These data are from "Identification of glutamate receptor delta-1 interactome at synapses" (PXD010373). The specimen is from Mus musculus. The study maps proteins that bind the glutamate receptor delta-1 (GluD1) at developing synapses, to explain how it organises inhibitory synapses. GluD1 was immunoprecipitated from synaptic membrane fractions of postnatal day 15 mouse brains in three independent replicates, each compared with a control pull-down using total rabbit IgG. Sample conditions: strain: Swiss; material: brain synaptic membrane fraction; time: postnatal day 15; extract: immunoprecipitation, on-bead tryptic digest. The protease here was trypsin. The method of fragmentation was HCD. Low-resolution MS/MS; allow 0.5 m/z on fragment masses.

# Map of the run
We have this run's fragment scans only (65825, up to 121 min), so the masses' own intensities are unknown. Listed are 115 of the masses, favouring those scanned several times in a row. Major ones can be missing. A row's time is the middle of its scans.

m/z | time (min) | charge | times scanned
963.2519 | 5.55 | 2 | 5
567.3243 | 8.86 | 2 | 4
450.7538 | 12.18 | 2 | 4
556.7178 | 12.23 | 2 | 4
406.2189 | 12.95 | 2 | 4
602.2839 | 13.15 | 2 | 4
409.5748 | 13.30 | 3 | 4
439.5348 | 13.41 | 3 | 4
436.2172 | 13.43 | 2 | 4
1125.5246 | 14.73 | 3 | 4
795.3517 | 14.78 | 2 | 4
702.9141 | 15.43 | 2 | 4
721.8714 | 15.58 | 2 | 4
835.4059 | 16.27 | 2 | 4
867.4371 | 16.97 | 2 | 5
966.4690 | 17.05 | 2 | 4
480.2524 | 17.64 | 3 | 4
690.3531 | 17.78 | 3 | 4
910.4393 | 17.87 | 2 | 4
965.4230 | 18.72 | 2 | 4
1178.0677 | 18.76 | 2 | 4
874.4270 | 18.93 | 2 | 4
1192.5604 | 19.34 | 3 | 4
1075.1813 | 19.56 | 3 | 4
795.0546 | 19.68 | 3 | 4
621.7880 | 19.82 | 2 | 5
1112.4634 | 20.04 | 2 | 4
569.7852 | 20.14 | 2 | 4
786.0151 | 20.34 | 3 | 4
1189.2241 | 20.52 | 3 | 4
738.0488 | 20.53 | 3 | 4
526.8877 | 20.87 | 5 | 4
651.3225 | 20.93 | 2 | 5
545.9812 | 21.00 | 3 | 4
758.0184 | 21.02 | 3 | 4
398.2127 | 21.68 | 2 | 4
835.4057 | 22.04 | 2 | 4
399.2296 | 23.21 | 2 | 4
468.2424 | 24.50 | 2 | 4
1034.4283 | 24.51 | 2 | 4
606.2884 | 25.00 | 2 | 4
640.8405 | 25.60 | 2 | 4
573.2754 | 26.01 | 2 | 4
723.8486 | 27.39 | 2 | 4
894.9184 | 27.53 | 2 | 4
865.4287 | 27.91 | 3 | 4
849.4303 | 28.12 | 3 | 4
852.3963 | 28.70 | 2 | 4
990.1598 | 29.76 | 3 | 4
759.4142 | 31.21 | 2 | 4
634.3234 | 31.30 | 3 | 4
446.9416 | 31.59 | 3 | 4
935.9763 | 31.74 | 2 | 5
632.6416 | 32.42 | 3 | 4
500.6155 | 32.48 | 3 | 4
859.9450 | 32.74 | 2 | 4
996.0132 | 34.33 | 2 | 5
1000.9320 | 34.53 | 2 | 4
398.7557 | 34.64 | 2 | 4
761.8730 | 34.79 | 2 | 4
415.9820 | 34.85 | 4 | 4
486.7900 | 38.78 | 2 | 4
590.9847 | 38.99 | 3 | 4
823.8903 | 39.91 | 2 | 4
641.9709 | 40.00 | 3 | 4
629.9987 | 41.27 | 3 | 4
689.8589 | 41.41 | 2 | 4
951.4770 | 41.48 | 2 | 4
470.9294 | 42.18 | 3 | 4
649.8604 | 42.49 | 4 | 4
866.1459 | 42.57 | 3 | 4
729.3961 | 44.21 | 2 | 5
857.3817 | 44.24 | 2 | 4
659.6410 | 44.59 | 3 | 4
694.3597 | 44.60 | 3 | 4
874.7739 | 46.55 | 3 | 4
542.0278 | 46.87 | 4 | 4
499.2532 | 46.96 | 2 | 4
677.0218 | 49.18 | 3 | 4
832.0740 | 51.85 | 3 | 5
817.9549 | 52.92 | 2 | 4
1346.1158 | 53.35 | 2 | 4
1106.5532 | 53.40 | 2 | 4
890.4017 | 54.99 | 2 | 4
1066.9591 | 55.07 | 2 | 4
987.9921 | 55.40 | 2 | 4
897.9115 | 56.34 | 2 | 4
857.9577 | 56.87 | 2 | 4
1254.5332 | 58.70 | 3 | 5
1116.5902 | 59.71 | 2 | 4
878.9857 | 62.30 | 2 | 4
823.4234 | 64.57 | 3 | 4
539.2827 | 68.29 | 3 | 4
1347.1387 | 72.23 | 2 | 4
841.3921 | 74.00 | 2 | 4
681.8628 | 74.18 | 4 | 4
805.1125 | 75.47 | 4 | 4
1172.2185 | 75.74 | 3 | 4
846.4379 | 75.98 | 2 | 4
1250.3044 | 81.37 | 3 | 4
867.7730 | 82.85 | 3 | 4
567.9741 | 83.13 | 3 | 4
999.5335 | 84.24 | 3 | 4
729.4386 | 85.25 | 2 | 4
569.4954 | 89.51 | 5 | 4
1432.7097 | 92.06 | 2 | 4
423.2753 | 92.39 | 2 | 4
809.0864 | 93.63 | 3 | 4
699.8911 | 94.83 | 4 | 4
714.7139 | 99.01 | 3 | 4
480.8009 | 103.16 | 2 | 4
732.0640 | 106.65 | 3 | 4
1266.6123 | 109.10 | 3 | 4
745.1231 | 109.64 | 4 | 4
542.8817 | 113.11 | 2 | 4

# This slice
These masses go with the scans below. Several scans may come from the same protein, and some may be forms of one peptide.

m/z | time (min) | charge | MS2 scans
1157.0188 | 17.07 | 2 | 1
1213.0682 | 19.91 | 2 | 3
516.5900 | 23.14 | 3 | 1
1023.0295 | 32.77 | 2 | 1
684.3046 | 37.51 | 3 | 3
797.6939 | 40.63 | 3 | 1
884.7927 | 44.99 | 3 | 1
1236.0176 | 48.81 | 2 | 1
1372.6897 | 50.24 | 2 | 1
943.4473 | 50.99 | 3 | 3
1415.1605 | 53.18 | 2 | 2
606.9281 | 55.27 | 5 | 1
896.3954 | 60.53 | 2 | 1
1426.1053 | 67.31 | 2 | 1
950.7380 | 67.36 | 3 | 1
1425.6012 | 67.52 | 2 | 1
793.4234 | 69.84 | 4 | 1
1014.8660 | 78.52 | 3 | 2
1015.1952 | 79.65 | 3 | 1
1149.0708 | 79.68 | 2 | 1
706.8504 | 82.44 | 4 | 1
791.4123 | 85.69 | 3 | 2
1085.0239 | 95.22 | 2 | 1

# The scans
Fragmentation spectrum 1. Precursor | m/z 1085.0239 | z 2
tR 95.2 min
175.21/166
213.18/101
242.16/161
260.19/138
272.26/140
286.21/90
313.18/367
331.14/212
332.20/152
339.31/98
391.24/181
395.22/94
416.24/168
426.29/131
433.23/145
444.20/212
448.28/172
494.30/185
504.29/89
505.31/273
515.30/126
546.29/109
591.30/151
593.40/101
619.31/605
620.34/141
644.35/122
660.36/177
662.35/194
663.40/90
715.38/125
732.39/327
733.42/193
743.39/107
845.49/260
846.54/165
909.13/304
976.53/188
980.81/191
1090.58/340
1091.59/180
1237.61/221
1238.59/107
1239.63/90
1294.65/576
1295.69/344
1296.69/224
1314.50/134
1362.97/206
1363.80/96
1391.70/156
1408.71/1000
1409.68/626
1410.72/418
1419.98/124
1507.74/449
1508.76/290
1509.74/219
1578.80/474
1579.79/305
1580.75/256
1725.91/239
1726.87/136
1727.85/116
Identified fragments: 175.21 y1 | 242.16 b3-H2O | 260.19 b3 | 286.21 y2-H2O | 313.18 b4-H2O | 331.14 b4 | 391.24 y3 | 416.24 a5 | 426.29 b5-H2O | 444.20 b5 | 448.28 y4 | 505.31 y5 | 591.30 b6 | 619.31 y6 | 620.34 y6+i | 644.35 b7-H2O | 662.35 b7 | 663.40 b7+i | 715.38 y7-NH3 | 732.39 y7 | 743.39 b8-H2O | 845.49 y8 | 846.54 y8+i | 976.53 y9 | 1090.58 y10 | 1091.59 y10+i | 1237.61 y11 | 1238.59 y11+i | 1294.65 y12 | 1295.69 y12+i | 1391.70 y13-NH3 | 1408.71 y13 | 1409.68 y13+i | 1507.74 y14 | 1508.76 y14+i | 1578.80 y15 | 1579.79 y15+i | 1725.91 y16 | 1726.87 y16+i
Top candidate: GDSALFAVNGFNMLINGGSER (99%)
Source protein: Microtubule-associated protein 1B (Map1b, P14873)

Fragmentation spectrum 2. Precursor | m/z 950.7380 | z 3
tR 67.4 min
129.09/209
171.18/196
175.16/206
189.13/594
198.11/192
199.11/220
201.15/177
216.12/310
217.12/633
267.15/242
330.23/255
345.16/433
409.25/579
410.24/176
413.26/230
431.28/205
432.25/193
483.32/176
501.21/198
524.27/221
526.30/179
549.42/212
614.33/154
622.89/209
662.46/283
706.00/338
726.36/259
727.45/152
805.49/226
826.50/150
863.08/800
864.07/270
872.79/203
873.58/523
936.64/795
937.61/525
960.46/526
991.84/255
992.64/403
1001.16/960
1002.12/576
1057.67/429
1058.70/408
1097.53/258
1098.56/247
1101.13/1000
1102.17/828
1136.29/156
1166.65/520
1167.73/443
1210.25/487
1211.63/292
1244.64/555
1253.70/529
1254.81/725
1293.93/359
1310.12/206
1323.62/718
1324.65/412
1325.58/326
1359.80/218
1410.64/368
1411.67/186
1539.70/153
Identified fragments: 175.16 y1 | 189.13 a2 | 199.11 b2-H2O | 217.12 b2 | 345.16 b3 | 409.25 y3 | 410.24 y3+i | 501.21 b5-H2O | 524.27 y4 | 549.42 y9^2 | 662.46 y11^2 | 706.00 y12^2 | 726.36 y6 | 727.45 y6+i | 863.08 y15^2 | 873.58 y7 | 936.64 y16^2 | 960.46 y8 | 1001.16 y17^2 | 1057.67 y18^2 | 1097.53 y9 | 1101.13 y19^2 | 1166.65 y20^2 | 1210.25 y21^2 | 1253.70 y22^2 | 1323.62 y11 | 1324.65 y11+i | 1410.64 y12 | 1411.67 y12+i | 1539.70 y13
Top candidate: SEQSSMSIEFGQESPEHSFAMDFSR (99%)
Source protein: a variant or close relative of Microtubule-associated protein 1B (Map1b, P14873)

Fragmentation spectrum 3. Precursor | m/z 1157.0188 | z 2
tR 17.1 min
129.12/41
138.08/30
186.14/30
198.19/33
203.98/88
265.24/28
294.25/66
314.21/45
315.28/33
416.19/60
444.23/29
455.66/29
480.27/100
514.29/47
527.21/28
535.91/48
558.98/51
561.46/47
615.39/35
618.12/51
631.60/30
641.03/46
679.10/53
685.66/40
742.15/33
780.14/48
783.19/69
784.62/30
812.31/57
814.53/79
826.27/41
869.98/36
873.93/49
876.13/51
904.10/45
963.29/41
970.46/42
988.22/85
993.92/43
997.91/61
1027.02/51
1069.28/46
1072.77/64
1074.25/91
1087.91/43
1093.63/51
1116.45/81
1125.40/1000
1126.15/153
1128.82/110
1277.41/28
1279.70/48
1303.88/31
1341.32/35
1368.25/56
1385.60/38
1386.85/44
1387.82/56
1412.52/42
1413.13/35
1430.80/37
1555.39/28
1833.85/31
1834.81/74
Identified fragments: 129.12 y1-H2O | 294.25 y2 | 314.21 b3 | 480.27 y3 | 814.53 b7 | 970.46 b8 | 1128.82 y10 | 1430.80 b13 | 1833.85 b17
Top candidate: IAELEEERSQGSTSNSDWM[+15.9949]K (90%)
Source protein: Microtubule-associated protein 1B (Map1b, P14873)

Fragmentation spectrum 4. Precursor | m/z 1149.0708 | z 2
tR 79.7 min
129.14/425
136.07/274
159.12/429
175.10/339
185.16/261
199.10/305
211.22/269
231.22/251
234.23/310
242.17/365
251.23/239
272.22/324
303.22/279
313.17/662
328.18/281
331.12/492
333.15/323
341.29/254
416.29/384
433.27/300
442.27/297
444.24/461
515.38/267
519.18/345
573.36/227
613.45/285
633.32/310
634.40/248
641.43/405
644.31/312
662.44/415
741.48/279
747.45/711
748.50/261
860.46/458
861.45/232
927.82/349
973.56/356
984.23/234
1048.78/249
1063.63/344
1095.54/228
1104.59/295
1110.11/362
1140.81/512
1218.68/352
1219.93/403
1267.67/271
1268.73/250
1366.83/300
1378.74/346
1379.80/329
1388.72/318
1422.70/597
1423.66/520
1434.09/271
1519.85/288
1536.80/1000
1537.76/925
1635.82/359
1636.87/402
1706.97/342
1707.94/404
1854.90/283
Relative to scan 1, the neutral mass is about 128.09 Da heavier. Shared peaks include scan 1's b4, b5 and b7. Moved by the same mass: scan 1's y1 to 303.22 (y2 here), y3 to 519.18 (y4 here), y5 to 633.32 (y6 here), y6 to 747.45 (y7 here), y7 to 860.46 (y8 here).
Identified fragments: 129.14 y1-H2O | 242.17 b3-H2O | 303.22 y2 | 313.17 b4-H2O | 331.12 b4 | 444.24 b5 | 519.18 y4 | 573.36 b6-H2O | 633.32 y6 | 644.31 b7-H2O | 662.44 b7 | 747.45 y7 | 748.50 y7+i | 860.46 y8 | 861.45 y8+i | 927.82 y17^2 | 973.56 y9 | 984.23 y18^2 | 1104.59 y10 | 1218.68 y11 | 1422.70 y13 | 1423.66 y13+i | 1519.85 y14-NH3 | 1536.80 y14 | 1537.76 y14+i | 1635.82 y15 | 1706.97 y16 | 1707.94 y16+i
Top candidate: GDSALFAVNGFNMLINGGSERK (99%)
Source protein: Microtubule-associated protein 1B (Map1b, P14873)

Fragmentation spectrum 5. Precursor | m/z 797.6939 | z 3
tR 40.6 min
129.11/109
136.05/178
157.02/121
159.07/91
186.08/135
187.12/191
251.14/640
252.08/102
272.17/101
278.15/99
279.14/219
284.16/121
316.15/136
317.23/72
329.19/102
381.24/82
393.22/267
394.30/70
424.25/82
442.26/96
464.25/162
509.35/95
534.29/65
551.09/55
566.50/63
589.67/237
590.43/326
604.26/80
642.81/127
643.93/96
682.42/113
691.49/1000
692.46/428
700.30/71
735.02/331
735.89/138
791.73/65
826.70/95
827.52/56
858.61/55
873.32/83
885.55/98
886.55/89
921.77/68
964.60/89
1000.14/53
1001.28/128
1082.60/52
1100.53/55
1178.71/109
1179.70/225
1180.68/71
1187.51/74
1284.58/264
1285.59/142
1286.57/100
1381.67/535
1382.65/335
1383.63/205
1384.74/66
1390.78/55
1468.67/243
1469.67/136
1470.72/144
Identified fragments: 129.11 y1-H2O | 136.05 Imm-Y | 251.14 a2 | 279.14 b2 | 381.24 y3 | 393.22 b3 | 394.30 b3+i | 464.25 b4 | 509.35 y4 | 534.29 b5-NH3 | 604.26 b6-H2O | 642.81 y11^2 | 682.42 y12-H2O^2 | 691.49 y12^2 | 735.02 y13^2 | 885.55 y16^2 | 964.60 y18^2 | 1000.14 y19^2 | 1082.60 y9-H2O | 1100.53 y9 | 1187.51 y10 | 1284.58 y11 | 1285.59 y11+i | 1381.67 y12 | 1382.65 y12+i | 1468.67 y13 | 1469.67 y13+i
Top candidate: DYNASASTISPPSSMEEDKFSK (99%)
Source protein: Microtubule-associated protein 1B (Map1b, P14873)

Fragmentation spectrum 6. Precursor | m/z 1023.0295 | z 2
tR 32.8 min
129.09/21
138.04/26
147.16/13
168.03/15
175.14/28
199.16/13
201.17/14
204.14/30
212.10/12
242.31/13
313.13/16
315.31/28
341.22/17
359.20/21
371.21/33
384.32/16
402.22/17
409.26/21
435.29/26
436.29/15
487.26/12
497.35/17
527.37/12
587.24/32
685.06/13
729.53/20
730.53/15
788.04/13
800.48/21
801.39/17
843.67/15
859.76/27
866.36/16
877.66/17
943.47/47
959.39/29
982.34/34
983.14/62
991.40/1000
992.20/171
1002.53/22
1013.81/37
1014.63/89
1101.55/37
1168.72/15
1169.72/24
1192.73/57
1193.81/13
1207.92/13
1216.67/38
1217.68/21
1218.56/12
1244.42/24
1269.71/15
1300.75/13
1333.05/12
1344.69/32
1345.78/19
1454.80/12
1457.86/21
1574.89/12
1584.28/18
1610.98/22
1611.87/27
Identified fragments: 129.09 y1-H2O | 212.10 b3-H2O | 315.31 y3 | 359.20 b4 | 402.22 y4 | 587.24 b6 | 729.53 y13^2 | 943.47 b9 | 1002.53 y9 | 1344.69 y12 | 1345.78 y12+i | 1457.86 y13
Top candidate: ASAELDIKDVSDERLSPAK via the M+1 peak (90%)
Source protein: Microtubule-associated protein 1B (Map1b, P14873)

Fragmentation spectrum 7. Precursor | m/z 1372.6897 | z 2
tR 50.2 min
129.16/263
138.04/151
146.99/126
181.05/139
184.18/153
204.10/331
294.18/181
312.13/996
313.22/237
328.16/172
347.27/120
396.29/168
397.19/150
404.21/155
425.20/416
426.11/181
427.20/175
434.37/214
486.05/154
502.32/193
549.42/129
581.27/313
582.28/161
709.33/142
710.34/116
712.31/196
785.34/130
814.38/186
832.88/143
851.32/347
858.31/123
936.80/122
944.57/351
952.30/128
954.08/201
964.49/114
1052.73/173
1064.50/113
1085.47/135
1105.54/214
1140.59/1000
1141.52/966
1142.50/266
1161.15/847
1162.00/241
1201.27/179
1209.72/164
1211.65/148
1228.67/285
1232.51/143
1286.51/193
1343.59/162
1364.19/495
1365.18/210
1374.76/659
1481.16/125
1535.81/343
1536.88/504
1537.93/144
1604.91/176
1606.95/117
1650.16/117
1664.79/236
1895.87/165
Identified fragments: 129.16 y1-H2O | 146.99 a2 or y1 | 294.18 b3-H2O | 312.13 b3 | 347.27 y3 | 425.20 b4 | 434.37 y4 | 581.27 y5 | 582.28 y5+i | 710.34 y6 | 851.32 b8 | 944.57 y8 or b18^2 | 1052.73 y19-H2O^2 | 1064.50 b10-NH3 | 1140.59 y10 | 1209.72 b11 | 1535.81 y14 | 1604.91 b15
Top candidate: SSHLPTEVTEKPQAVPVSFEFSEAK (99%)
Source protein: Microtubule-associated protein 1B (Map1b, P14873)

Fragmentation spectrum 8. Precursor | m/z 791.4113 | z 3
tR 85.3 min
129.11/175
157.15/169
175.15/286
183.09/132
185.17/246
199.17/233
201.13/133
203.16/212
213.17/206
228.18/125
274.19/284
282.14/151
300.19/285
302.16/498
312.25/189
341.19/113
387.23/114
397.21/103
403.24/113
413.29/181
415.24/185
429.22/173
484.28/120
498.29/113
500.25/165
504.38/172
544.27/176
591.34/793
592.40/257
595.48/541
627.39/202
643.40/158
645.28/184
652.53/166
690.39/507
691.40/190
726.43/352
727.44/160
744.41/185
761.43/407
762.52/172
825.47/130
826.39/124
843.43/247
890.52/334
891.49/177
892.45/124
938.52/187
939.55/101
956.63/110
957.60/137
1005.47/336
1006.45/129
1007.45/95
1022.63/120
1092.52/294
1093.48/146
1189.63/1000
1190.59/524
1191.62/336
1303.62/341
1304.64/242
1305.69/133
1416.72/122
Identified fragments: 157.15 y1-H2O | 175.15 y1 | 203.16 b2 | 274.19 y2 | 302.16 b3 | 387.23 a4 | 397.21 b4-H2O | 403.24 y3 | 415.24 b4 | 504.38 y4 | 544.27 b5 | 591.34 y5 | 595.48 y11^2 | 627.39 b6-H2O | 643.40 y12-H2O^2 | 645.28 b6 | 652.53 y12^2 | 690.39 y6 | 691.40 y6+i | 726.43 b7-H2O | 727.44 b7-H2O+i | 744.41 b7 | 761.43 y7 | 762.52 y7+i | 825.47 b8-H2O | 843.43 b8 | 890.52 y8 | 938.52 b9-H2O | 939.55 b9-H2O+i | 956.63 b9 | 1005.47 y9 | 1006.45 y9+i | 1092.52 y10 | 1093.48 y10+i | 1189.63 y11 | 1190.59 y11+i | 1303.62 y12 | 1304.64 y12+i | 1416.72 y13
Top candidate: SDVLETVVLINPSDEAVSTEVR (99%)
Source protein: Microtubule-associated protein 1B (Map1b, P14873)

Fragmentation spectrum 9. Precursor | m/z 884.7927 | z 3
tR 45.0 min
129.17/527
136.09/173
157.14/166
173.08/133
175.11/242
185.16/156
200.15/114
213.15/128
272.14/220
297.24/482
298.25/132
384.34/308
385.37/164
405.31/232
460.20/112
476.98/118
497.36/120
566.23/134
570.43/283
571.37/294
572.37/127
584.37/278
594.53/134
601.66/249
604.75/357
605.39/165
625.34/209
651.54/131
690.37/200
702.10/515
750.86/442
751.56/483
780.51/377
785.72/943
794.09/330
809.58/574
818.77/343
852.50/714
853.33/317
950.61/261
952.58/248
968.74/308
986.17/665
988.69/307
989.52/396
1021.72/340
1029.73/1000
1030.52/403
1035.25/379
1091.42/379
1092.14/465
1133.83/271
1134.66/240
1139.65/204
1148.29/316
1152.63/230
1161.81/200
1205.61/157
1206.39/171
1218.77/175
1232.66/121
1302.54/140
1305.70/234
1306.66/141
Identified fragments: 157.14 y1-H2O | 173.08 a2 | 175.11 y1 | 497.36 b5 | 566.23 b6-H2O | 570.43 y10^2 | 571.37 y5 | 572.37 y5+i | 584.37 b6 | 625.34 b13^2 | 690.37 y19^3 | 702.10 y13-H3PO4^2 or y12^2 | 750.86 y13^2 | 852.50 precursor-H3PO4^3 | 950.61 b10-H2O | 968.74 b10 | 986.17 y19-H3PO4^2 or y18^2 | 1029.73 y20-H3PO4^2 | 1035.25 y19^2 | 1133.83 y21-H2O^2 | 1139.65 y10 | 1152.63 b12 | 1305.70 y12-H3PO4
Top candidate: LSPAKSPSLSPSPPS[+79.9663]PIEKTPLGER (95%)
Source protein: Microtubule-associated protein 1B (Map1b, P14873)

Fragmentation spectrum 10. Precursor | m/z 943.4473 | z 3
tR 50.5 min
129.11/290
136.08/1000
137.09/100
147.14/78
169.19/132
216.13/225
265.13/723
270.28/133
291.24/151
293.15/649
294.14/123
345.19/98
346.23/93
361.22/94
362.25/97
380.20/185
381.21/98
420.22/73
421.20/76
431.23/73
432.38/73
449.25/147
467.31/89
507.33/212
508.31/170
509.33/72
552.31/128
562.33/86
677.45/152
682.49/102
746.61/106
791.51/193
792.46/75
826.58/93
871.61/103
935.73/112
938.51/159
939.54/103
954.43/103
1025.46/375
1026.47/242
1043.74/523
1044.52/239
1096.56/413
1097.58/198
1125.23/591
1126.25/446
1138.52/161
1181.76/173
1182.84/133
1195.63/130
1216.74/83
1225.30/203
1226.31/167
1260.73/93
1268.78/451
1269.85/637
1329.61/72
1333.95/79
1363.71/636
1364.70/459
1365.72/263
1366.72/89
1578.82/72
Identified fragments: 129.11 y1-H2O | 136.08 Imm-Y | 147.14 y1 | 216.13 y2-H2O | 265.13 a2 | 291.24 y3 | 293.15 b2 | 362.25 b3-H2O | 380.20 b3 | 420.22 y4 | 449.25 b4-H2O | 467.31 b4 | 507.33 y5 | 552.31 a5 | 562.33 b5-H2O | 677.45 y7 | 682.49 y14^2 | 746.61 y15^2 | 791.51 y8 | 792.46 y8+i | 871.61 y17^2 | 938.51 y9 | 939.54 y9+i | 1025.46 y10 | 1026.47 y10+i | 1043.74 y20^2 | 1096.56 y11 | 1097.58 y11+i | 1125.23 y21^2 | 1181.76 y22^2 | 1195.63 y12 | 1225.30 y23^2 | 1260.73 b23-H2O^2 | 1268.78 y24^2 | 1269.85 b23^2 | 1363.71 y14 | 1364.70 y14+i | 1578.82 y16
Top candidate: YESSLYSQEYSKPAVASFNGLSEGSK (99%)
Source protein: Microtubule-associated protein 1B (Map1b, P14873)

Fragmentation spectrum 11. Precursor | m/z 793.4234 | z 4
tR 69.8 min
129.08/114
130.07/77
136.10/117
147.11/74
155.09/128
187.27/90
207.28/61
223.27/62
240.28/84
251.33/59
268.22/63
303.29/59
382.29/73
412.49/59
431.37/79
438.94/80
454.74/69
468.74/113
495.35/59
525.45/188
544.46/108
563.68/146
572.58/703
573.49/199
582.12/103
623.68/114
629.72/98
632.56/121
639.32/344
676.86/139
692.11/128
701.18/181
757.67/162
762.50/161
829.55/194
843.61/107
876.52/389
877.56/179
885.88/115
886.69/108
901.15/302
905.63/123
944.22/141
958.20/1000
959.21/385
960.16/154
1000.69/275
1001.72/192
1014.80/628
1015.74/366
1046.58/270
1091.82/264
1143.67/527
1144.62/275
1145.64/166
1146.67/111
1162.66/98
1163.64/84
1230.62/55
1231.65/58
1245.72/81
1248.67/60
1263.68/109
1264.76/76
Identified fragments: 129.08 y1-H2O | 147.11 y1 | 223.27 a2 | 251.33 b2 | 303.29 y2 | 412.49 b7^2 | 431.37 y3 | 438.94 y7^2 | 468.74 b8^2 | 495.35 y8^2 | 525.45 b9^2 | 544.46 y4 | 572.58 y10^2 | 582.12 b10^2 | 632.56 b11^2 | 639.32 b17^3 | 701.18 b12^2 | 757.67 b13^2 | 762.50 y6 | 829.55 y15^2 | 843.61 b15^2 | 876.52 y7 | 877.56 y7+i | 885.88 y16^2 | 901.15 b16^2 | 958.20 b17^2 | 1014.80 b18^2 | 1046.58 y9 | 1091.82 b20^2 | 1143.67 y10 | 1144.62 y10+i | 1162.66 b10 | 1163.64 b10+i | 1245.72 b11-H2O | 1248.67 b23^2 | 1263.68 b11 | 1264.76 b11+i
Top candidate: HLDRVDSILLTHIGDDNLPGINSMLQRK (99%)
Source protein: Microtubule-associated protein 1B (Map1b, P14873)

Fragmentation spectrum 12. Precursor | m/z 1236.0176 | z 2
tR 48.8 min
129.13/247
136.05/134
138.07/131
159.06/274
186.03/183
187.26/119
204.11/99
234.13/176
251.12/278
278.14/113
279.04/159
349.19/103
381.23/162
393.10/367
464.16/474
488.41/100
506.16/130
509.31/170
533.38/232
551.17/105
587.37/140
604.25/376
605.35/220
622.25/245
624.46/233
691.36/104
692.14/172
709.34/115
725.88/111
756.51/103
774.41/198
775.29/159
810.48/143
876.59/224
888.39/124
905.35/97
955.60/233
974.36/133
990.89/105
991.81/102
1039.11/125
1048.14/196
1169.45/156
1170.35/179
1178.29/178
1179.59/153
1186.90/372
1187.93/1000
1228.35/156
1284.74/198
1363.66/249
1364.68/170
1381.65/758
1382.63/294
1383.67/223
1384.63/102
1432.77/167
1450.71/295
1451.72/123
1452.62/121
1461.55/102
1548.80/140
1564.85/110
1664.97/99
Compared with scan 5, the neutral mass is about 79.96 Da heavier. Recurring here: scan 5's b2, b3, b4, y3, y4 and y12. Moved by the same mass: that scan's y13 to 1548.80.
Identified fragments: 129.13 y1-H2O | 136.05 Imm-Y | 234.13 y2 | 251.12 a2 | 279.04 b2 | 381.23 y3 | 393.10 b3 | 464.16 b4 | 509.31 y4 | 533.38 b5-H2O | 551.17 b5 | 604.25 b6-H2O | 622.25 b6 | 624.46 y5 | 691.36 b7-H2O | 709.34 b7 | 810.48 b8 | 876.59 y16-H3PO4^2 | 905.35 b9-H2O | 955.60 y18-H3PO4^2 | 1048.14 y20-H3PO4^2 | 1186.90 precursor-H3PO4^2 | 1284.74 y11 or b12 | 1363.66 y12-H2O | 1364.68 y12-H2O+i | 1381.65 y12 | 1382.63 y12+i | 1450.71 y13-H3PO4 | 1451.72 y13-H3PO4+i | 1548.80 y13 | 1664.97 y15-H3PO4
Top candidate: DYNASASTIS[+79.9663]PPSSMEEDKFSK (95%)
Source protein: Microtubule-associated protein 1B (Map1b, P14873)

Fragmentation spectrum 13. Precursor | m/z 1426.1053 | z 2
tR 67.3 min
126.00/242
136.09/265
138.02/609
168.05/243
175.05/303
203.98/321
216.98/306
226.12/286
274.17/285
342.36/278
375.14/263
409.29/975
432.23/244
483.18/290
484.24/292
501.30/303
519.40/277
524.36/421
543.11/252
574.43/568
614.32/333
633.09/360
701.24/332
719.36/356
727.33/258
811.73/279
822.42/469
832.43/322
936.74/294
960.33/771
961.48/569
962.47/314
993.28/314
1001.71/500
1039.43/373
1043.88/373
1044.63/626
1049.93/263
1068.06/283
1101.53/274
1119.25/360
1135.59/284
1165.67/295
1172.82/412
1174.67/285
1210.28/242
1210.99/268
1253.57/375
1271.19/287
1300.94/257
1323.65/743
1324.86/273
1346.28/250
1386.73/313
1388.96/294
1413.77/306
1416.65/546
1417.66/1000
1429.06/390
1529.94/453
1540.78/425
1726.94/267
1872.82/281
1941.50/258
Identified fragments: 175.05 y1 | 216.98 b2 | 409.29 y3 | 432.23 b4 | 501.30 b5-H2O | 519.40 b5 | 524.36 y4 | 719.36 b7-H2O | 822.42 a8 | 832.43 b8-H2O | 936.74 y16^2 | 960.33 y8 | 961.48 y8+i | 1165.67 b11-H2O | 1210.28 y21^2 | 1253.57 y22^2 | 1323.65 y11 | 1416.65 precursor-H2O^2 | 1872.82 b17-H2O
Top candidate: SEQSSMSIEFGQESPEHSFAMDFSR via the M+1 peak (90%)
Source protein: a variant or close relative of Microtubule-associated protein 1B (Map1b, P14873)

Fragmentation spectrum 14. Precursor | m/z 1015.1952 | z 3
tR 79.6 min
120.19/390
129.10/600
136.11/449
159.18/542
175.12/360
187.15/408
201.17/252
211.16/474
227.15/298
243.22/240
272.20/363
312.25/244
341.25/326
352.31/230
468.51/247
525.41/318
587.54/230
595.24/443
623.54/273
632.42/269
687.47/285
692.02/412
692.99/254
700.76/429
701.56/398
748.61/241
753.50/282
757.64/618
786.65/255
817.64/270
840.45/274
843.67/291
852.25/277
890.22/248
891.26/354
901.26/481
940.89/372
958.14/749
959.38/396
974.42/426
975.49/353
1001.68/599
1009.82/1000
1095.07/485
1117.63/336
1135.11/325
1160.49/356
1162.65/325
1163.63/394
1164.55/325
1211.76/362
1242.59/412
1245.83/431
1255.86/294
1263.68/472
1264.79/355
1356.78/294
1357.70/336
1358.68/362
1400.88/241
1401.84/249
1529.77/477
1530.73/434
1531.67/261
Identified fragments: 175.12 y1 | 525.41 b9^2 | 623.54 b11-H2O^2 | 632.42 b11^2 | 748.61 b13-H2O^2 or y6 | 757.64 b13^2 | 843.67 b15^2 | 890.22 y16^2 | 901.26 b16^2 | 940.89 y17^2 | 958.14 b17^2 | 1162.65 b10 | 1211.76 y22^2 | 1242.59 y11 | 1263.68 b11 | 1264.79 b11+i | 1357.70 y12 | 1400.88 b12 | 1401.84 b12+i | 1529.77 y14 | 1530.73 y14+i
Top candidate: HLDRVDSILLTHIGDDNLPGINSMLQR via the M+1 peak (35%)
Source protein: Microtubule-associated protein 1B (Map1b, P14873), if the peptide is right

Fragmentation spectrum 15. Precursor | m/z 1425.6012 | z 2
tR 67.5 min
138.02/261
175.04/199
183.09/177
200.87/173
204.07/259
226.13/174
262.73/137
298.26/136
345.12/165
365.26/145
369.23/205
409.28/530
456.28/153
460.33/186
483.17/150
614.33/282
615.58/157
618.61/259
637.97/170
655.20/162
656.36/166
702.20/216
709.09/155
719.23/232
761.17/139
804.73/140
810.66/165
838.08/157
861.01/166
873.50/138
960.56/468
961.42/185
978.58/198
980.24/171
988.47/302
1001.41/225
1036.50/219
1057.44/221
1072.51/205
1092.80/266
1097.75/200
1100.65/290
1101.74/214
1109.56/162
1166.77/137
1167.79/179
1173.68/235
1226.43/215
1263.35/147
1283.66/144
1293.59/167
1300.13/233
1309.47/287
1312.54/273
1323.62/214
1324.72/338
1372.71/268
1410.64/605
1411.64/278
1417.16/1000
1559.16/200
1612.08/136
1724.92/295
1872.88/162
Same neutral mass as scan 2, at another charge and at about the same time. The peaks in common include that scan's y1, y3, y7, y8, y9, y11, y12 and y18^2.
Identified fragments: 175.04 y1 | 345.12 b3 | 409.28 y3 | 655.20 y5 | 719.23 b7-H2O | 873.50 y7 | 960.56 y8 | 1057.44 y18^2 | 1097.75 y9 | 1109.56 b10-NH3 | 1166.77 y20^2 or b11-NH3 | 1226.43 y10 | 1283.66 a12 | 1293.59 b12-H2O | 1323.62 y11 | 1410.64 y12 | 1411.64 y12+i | 1724.92 y15 | 1872.88 b17-H2O
Top candidate: SEQSSMSIEFGQESPEHSFAMDFSR (99%)
Source protein: a variant or close relative of Microtubule-associated protein 1B (Map1b, P14873)

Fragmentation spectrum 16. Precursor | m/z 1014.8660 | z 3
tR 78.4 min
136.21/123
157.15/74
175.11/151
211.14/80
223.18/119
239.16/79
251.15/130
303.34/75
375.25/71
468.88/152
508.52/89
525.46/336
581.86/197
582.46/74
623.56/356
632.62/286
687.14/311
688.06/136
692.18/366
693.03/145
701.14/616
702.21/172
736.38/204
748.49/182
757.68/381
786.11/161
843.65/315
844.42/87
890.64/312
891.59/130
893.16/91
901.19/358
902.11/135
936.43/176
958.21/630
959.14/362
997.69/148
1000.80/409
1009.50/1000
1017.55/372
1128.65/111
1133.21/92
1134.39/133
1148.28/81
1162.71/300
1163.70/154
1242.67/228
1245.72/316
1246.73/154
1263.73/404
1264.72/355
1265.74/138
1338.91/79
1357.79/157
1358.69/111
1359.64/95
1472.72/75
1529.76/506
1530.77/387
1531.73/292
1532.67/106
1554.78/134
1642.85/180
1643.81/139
Against scan 11, this peptide measures about 128.09 Da lighter. Shared peaks include that scan's b10^2, b11, b11^2, b12^2, b13^2, b15^2, b16^2 and b17^2. Moved by the same mass, divided by the ion's charge: that scan's y2 to 175.11 (y1 here), y3 to 303.34 (y2 here), y7 to 748.49 (y6 here), y10^2 to 508.52 (y9^2 here).
Identified fragments: 157.15 y1-H2O | 175.11 y1 | 223.18 a2 | 251.15 b2 | 303.34 y2 | 468.88 b8^2 | 508.52 y9^2 | 525.46 b9^2 | 581.86 b10^2 | 632.62 b11^2 | 701.14 b12^2 | 736.38 b6 | 748.49 y6 | 757.68 b13^2 | 786.11 b14^2 | 843.65 b15^2 | 890.64 y16^2 | 893.16 y24^3 | 901.19 b16^2 | 936.43 b8 | 958.21 b17^2 | 997.69 y18^2 | 1128.65 y10 | 1148.28 b21^2 | 1162.71 b10 | 1163.70 b10+i | 1242.67 y11 | 1245.72 b11-H2O | 1263.73 b11 | 1264.72 b11+i | 1357.79 y12 | 1358.69 y12+i | 1472.72 y13 | 1529.76 y14 | 1530.77 y14+i | 1642.85 y15 | 1643.81 y15+i
Top candidate: HLDRVDSILLTHIGDDNLPGINSMLQR (99%)
Source protein: Microtubule-associated protein 1B (Map1b, P14873)

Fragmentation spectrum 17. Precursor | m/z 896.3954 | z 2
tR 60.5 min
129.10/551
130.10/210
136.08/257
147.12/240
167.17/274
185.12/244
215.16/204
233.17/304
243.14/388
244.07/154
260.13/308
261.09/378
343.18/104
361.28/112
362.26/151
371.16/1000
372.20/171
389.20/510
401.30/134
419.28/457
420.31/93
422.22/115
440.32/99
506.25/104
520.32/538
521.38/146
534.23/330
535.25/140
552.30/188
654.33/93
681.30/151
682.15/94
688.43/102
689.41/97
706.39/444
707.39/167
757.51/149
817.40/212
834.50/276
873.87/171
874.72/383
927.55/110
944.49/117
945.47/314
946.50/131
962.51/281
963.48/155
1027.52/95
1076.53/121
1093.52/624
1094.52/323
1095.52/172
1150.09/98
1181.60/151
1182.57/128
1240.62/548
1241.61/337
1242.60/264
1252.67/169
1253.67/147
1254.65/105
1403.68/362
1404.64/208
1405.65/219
Identified fragments: 129.10 y1-H2O | 136.08 Imm-Y | 147.12 y1 | 233.17 a2 | 243.14 b2-H2O or y2-H2O | 261.09 b2 | 361.28 a3 | 362.26 y3 | 371.16 b3-H2O | 389.20 b3 | 401.30 y4-H2O | 419.28 y4 | 420.31 y4+i | 520.32 y5 | 521.38 y5+i | 534.23 b4-H2O | 552.30 b4 | 681.30 b5-H2O | 688.43 y6-H2O | 706.39 y6 | 707.39 y6+i | 817.40 y7-NH3 | 834.50 y7 | 944.49 y8-H2O | 945.47 y8-NH3 | 946.50 y8-NH3+i | 962.51 y8 | 963.48 y8+i | 1076.53 y9-NH3 | 1093.52 y9 | 1094.52 y9+i | 1240.62 y10 | 1241.61 y10+i | 1403.68 y11 | 1404.64 y11+i
Top candidate: EMQYFMQQWTGTNK (99%)
Source protein: Microtubule-associated protein 1B (Map1b, P14873)

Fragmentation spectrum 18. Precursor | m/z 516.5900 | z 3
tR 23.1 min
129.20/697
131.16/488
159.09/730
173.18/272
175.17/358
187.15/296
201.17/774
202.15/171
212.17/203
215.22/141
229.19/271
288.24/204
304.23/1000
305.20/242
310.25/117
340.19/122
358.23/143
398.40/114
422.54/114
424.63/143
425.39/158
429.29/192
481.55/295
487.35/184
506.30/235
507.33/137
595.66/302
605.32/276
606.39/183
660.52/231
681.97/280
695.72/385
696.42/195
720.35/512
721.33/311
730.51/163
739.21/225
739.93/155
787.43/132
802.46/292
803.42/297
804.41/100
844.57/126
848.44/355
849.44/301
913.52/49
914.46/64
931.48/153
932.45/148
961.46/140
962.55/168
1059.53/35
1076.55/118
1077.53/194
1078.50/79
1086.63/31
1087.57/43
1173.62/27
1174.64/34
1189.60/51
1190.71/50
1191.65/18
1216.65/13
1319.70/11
Identified fragments: 131.16 a2 | 159.09 b2 | 175.17 y1 | 212.17 b3-H2O | 304.23 y2 | 424.63 y7^2 | 481.55 y8^2 | 506.30 y4 | 595.66 y10^2 | 605.32 y5 | 695.72 y12^2 | 720.35 y6 | 721.33 y6+i | 739.21 y13^2 | 848.44 y7 | 961.46 y8 | 1059.53 y9-NH3 | 1076.55 y9 | 1189.60 y10
Top candidate: ASAELDIKDVSDER (99%)
Source protein: Microtubule-associated protein 1B (Map1b, P14873)

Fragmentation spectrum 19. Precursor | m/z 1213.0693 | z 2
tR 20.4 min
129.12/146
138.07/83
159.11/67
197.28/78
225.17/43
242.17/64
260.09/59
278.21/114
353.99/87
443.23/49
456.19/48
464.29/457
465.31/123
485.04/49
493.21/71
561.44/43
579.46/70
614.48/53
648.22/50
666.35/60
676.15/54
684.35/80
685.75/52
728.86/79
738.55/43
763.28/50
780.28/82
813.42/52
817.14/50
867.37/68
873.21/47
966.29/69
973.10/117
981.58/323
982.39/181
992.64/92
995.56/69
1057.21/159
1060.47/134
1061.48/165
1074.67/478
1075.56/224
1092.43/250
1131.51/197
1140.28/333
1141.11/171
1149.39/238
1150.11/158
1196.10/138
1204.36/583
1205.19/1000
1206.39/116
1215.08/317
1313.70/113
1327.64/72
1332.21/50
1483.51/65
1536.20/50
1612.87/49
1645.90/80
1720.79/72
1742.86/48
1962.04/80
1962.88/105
Identified fragments: 129.12 y1-H2O | 159.11 Imm-W | 225.17 b2-NH3 | 242.17 b2 | 260.09 y2-H2O | 278.21 y2 | 464.29 y3 | 465.31 y3+i | 561.44 y4-H2O | 579.46 y4 | 648.22 y5-H2O | 684.35 b6 | 763.28 y6-NH3 | 780.28 y6 | 813.42 b7 | 867.37 y7 | 981.58 b18^2 | 992.64 y17^2 | 1057.21 y18^2 | 1074.67 b19^2 | 1092.43 y19^2 | 1140.28 b20^2 or y20-H2O^2 | 1149.39 y20^2 | 1204.36 precursor-H2O^2 | 1313.70 b11 | 1327.64 y12 | 1483.51 y13 | 1612.87 y14 | 1645.90 b15 | 1742.86 b16-NH3 | 1962.04 b18 | 1962.88 b18+i
Top candidate: KIAELEEERSQGSTSNSDWMK (99%)
Source protein: Microtubule-associated protein 1B (Map1b, P14873)

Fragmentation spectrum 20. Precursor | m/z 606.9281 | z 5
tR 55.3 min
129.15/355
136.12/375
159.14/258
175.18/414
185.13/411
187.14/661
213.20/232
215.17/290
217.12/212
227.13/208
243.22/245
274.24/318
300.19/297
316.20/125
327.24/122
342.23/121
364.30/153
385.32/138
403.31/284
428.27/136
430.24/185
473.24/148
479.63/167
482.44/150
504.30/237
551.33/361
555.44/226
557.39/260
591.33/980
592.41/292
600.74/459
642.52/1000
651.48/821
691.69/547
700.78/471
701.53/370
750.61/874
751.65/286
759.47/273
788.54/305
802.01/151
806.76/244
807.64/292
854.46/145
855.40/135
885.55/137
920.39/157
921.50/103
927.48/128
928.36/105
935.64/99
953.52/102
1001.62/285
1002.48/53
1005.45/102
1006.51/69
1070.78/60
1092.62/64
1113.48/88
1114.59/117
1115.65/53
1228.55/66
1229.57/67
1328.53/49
Identified fragments: 175.18 y1 | 227.13 b2 | 274.24 y2 | 364.30 b3 | 385.32 y3-H2O | 403.31 y3 | 430.24 b7^2 | 504.30 y4 | 591.33 y5 | 592.41 y5+i | 600.74 b10^2 | 651.48 b11^2 | 750.61 b13^2 | 920.39 b16^2 | 1005.45 y9 | 1006.51 y9+i | 1092.62 y10
Top candidate: ILHHRSDVLETVVLINPSDEAVSTEVR via the M+2 peak (98%)
Source protein: Microtubule-associated protein 1B (Map1b, P14873)

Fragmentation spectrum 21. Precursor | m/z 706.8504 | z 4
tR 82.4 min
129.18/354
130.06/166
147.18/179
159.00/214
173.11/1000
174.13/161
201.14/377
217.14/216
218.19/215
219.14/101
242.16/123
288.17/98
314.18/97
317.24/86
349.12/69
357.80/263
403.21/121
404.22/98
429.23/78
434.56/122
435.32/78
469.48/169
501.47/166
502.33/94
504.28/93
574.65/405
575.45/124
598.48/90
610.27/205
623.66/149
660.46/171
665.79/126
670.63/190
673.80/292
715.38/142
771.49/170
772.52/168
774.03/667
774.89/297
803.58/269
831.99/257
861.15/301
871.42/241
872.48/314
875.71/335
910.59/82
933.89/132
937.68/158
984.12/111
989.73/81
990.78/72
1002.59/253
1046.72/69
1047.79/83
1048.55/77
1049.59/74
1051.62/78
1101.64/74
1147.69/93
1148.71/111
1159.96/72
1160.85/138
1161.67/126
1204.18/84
Identified fragments: 129.18 y1-H2O | 147.18 y1 | 173.11 a2 | 201.14 b2 | 218.19 y2 | 314.18 b3-H2O | 317.24 y3 | 774.03 y20^3 | 803.58 y7 | 831.99 y22^3 | 875.71 y23^3 | 989.73 y17^2 | 1002.59 y9 | 1159.96 y20^2
Top candidate: SLMSSPEDLTKDFEELKAEEIDVAK (90%)
Source protein: Microtubule-associated protein 1B (Map1b, P14873)

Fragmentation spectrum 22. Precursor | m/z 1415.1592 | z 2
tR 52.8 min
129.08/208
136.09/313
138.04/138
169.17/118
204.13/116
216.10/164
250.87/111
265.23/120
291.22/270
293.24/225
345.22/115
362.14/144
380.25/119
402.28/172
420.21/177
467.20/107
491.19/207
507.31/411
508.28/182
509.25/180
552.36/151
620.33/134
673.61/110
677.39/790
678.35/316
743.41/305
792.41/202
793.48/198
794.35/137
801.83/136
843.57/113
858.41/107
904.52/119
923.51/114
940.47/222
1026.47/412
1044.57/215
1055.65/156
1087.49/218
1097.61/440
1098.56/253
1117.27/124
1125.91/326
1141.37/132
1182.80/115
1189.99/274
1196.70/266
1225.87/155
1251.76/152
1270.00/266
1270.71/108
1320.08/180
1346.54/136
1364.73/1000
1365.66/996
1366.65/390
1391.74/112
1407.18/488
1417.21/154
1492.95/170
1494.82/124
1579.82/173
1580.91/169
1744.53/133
Compared with scan 10, the neutral mass is about 0.98 Da heavier. The peaks in common include scan 10's b2, b3, b4, y3, y4, y5 and y7.
Identified fragments: 129.08 y1-H2O | 216.10 y2-H2O | 265.23 a2 | 291.22 y3 | 293.24 b2 | 362.14 b3-H2O | 380.25 b3 | 402.28 y4-H2O | 420.21 y4 | 467.20 b4 | 507.31 y5 | 508.28 y5+i | 552.36 a5 | 620.33 y6 | 677.39 y7 | 678.35 y7+i | 743.41 b6 | 792.41 y8 | 940.47 b8-H2O | 1026.47 y10 | 1087.49 b9 | 1097.61 y11 | 1098.56 y11+i | 1125.91 y21^2 | 1196.70 y12 | 1225.87 y23^2 | 1364.73 y14 | 1365.66 y14+i | 1492.95 y15 | 1579.82 y16 | 1580.91 y16+i
Top candidate: YESSLYSQEYSKPAVASFN[+0.9840]GLSEGSK (98%)
Source protein: Microtubule-associated protein 1B (Map1b, P14873)

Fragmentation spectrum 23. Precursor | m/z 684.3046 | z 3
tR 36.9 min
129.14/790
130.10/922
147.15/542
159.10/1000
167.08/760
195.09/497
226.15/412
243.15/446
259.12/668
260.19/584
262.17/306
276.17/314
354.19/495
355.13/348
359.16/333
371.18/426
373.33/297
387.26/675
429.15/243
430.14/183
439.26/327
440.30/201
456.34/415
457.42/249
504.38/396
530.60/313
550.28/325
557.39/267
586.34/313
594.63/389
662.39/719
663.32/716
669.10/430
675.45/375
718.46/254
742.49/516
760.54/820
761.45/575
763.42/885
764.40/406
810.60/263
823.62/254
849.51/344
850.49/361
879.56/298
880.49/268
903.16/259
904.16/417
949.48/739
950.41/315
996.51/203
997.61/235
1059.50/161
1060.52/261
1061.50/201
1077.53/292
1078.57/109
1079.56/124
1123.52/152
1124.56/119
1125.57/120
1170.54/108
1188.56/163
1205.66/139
Identified fragments: 129.14 y1-H2O | 147.15 y1 | 159.10 Imm-W | 259.12 b2-H2O | 262.17 y2 | 373.33 y3-NH3 or y7-H2O^2 | 504.38 y4 | 662.39 y6 | 669.10 y11^2 | 742.49 y12^2 | 763.42 y7 | 764.40 y7+i | 949.48 y8 | 950.41 y8+i | 1060.52 y9-NH3 | 1061.50 y9-NH3+i | 1077.53 y9 | 1078.57 y9+i | 1188.56 y10-NH3 | 1205.66 y10
Top candidate: EM[+15.9949]QYFMQQWTGTNKDK (99%)
Source protein: Microtubule-associated protein 1B (Map1b, P14873)

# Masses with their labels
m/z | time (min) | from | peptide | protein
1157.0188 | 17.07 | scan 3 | IAELEEERSQGSTSNSDWM[+15.9949]K | Map1b
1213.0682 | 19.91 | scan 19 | KIAELEEERSQGSTSNSDWMK | Map1b
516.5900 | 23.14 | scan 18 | ASAELDIKDVSDER | Map1b
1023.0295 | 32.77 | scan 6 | ASAELDIKDVSDERLSPAK via the M+1 peak | Map1b
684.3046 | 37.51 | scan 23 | EM[+15.9949]QYFMQQWTGTNKDK | Map1b
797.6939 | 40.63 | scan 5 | DYNASASTISPPSSMEEDKFSK | Map1b
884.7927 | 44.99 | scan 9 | LSPAKSPSLSPSPPS[+79.9663]PIEKTPLGER | Map1b
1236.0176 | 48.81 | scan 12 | DYNASASTIS[+79.9663]PPSSMEEDKFSK | Map1b
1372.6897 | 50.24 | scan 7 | SSHLPTEVTEKPQAVPVSFEFSEAK | Map1b
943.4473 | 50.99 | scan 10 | YESSLYSQEYSKPAVASFNGLSEGSK | Map1b
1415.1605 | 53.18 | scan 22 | YESSLYSQEYSKPAVASFN[+0.9840]GLSEGSK | Map1b
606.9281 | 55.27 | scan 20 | ILHHRSDVLETVVLINPSDEAVSTEVR via the M+2 peak | Map1b
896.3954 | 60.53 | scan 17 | EMQYFMQQWTGTNK | Map1b
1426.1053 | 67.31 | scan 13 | SEQSSMSIEFGQESPEHSFAMDFSR via the M+1 peak | a variant or close relative of Map1b
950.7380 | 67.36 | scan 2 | SEQSSMSIEFGQESPEHSFAMDFSR | a variant or close relative of Map1b
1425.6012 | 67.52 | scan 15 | SEQSSMSIEFGQESPEHSFAMDFSR | a variant or close relative of Map1b
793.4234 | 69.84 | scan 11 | HLDRVDSILLTHIGDDNLPGINSMLQRK | Map1b
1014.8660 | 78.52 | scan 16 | HLDRVDSILLTHIGDDNLPGINSMLQR | Map1b
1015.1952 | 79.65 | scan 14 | HLDRVDSILLTHIGDDNLPGINSMLQR via the M+1 peak (only a guess) | Map1b, if the peptide is right
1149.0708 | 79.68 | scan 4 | GDSALFAVNGFNMLINGGSERK | Map1b
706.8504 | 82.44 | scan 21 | SLMSSPEDLTKDFEELKAEEIDVAK | Map1b
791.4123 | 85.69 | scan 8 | SDVLETVVLINPSDEAVSTEVR | Map1b
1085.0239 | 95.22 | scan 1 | GDSALFAVNGFNMLINGGSER | Map1b

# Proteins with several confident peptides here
- Scans 1, 2, 3, 4, 5, 6, 7, 8, 9, 10, 11, 12, 13, 15, 16, 17, 18, 19, 20, 21, 22 and 23: 18 peptides of Microtubule-associated protein 1B (Map1b, P14873) or of its close relatives. Scan 14 may belong here too.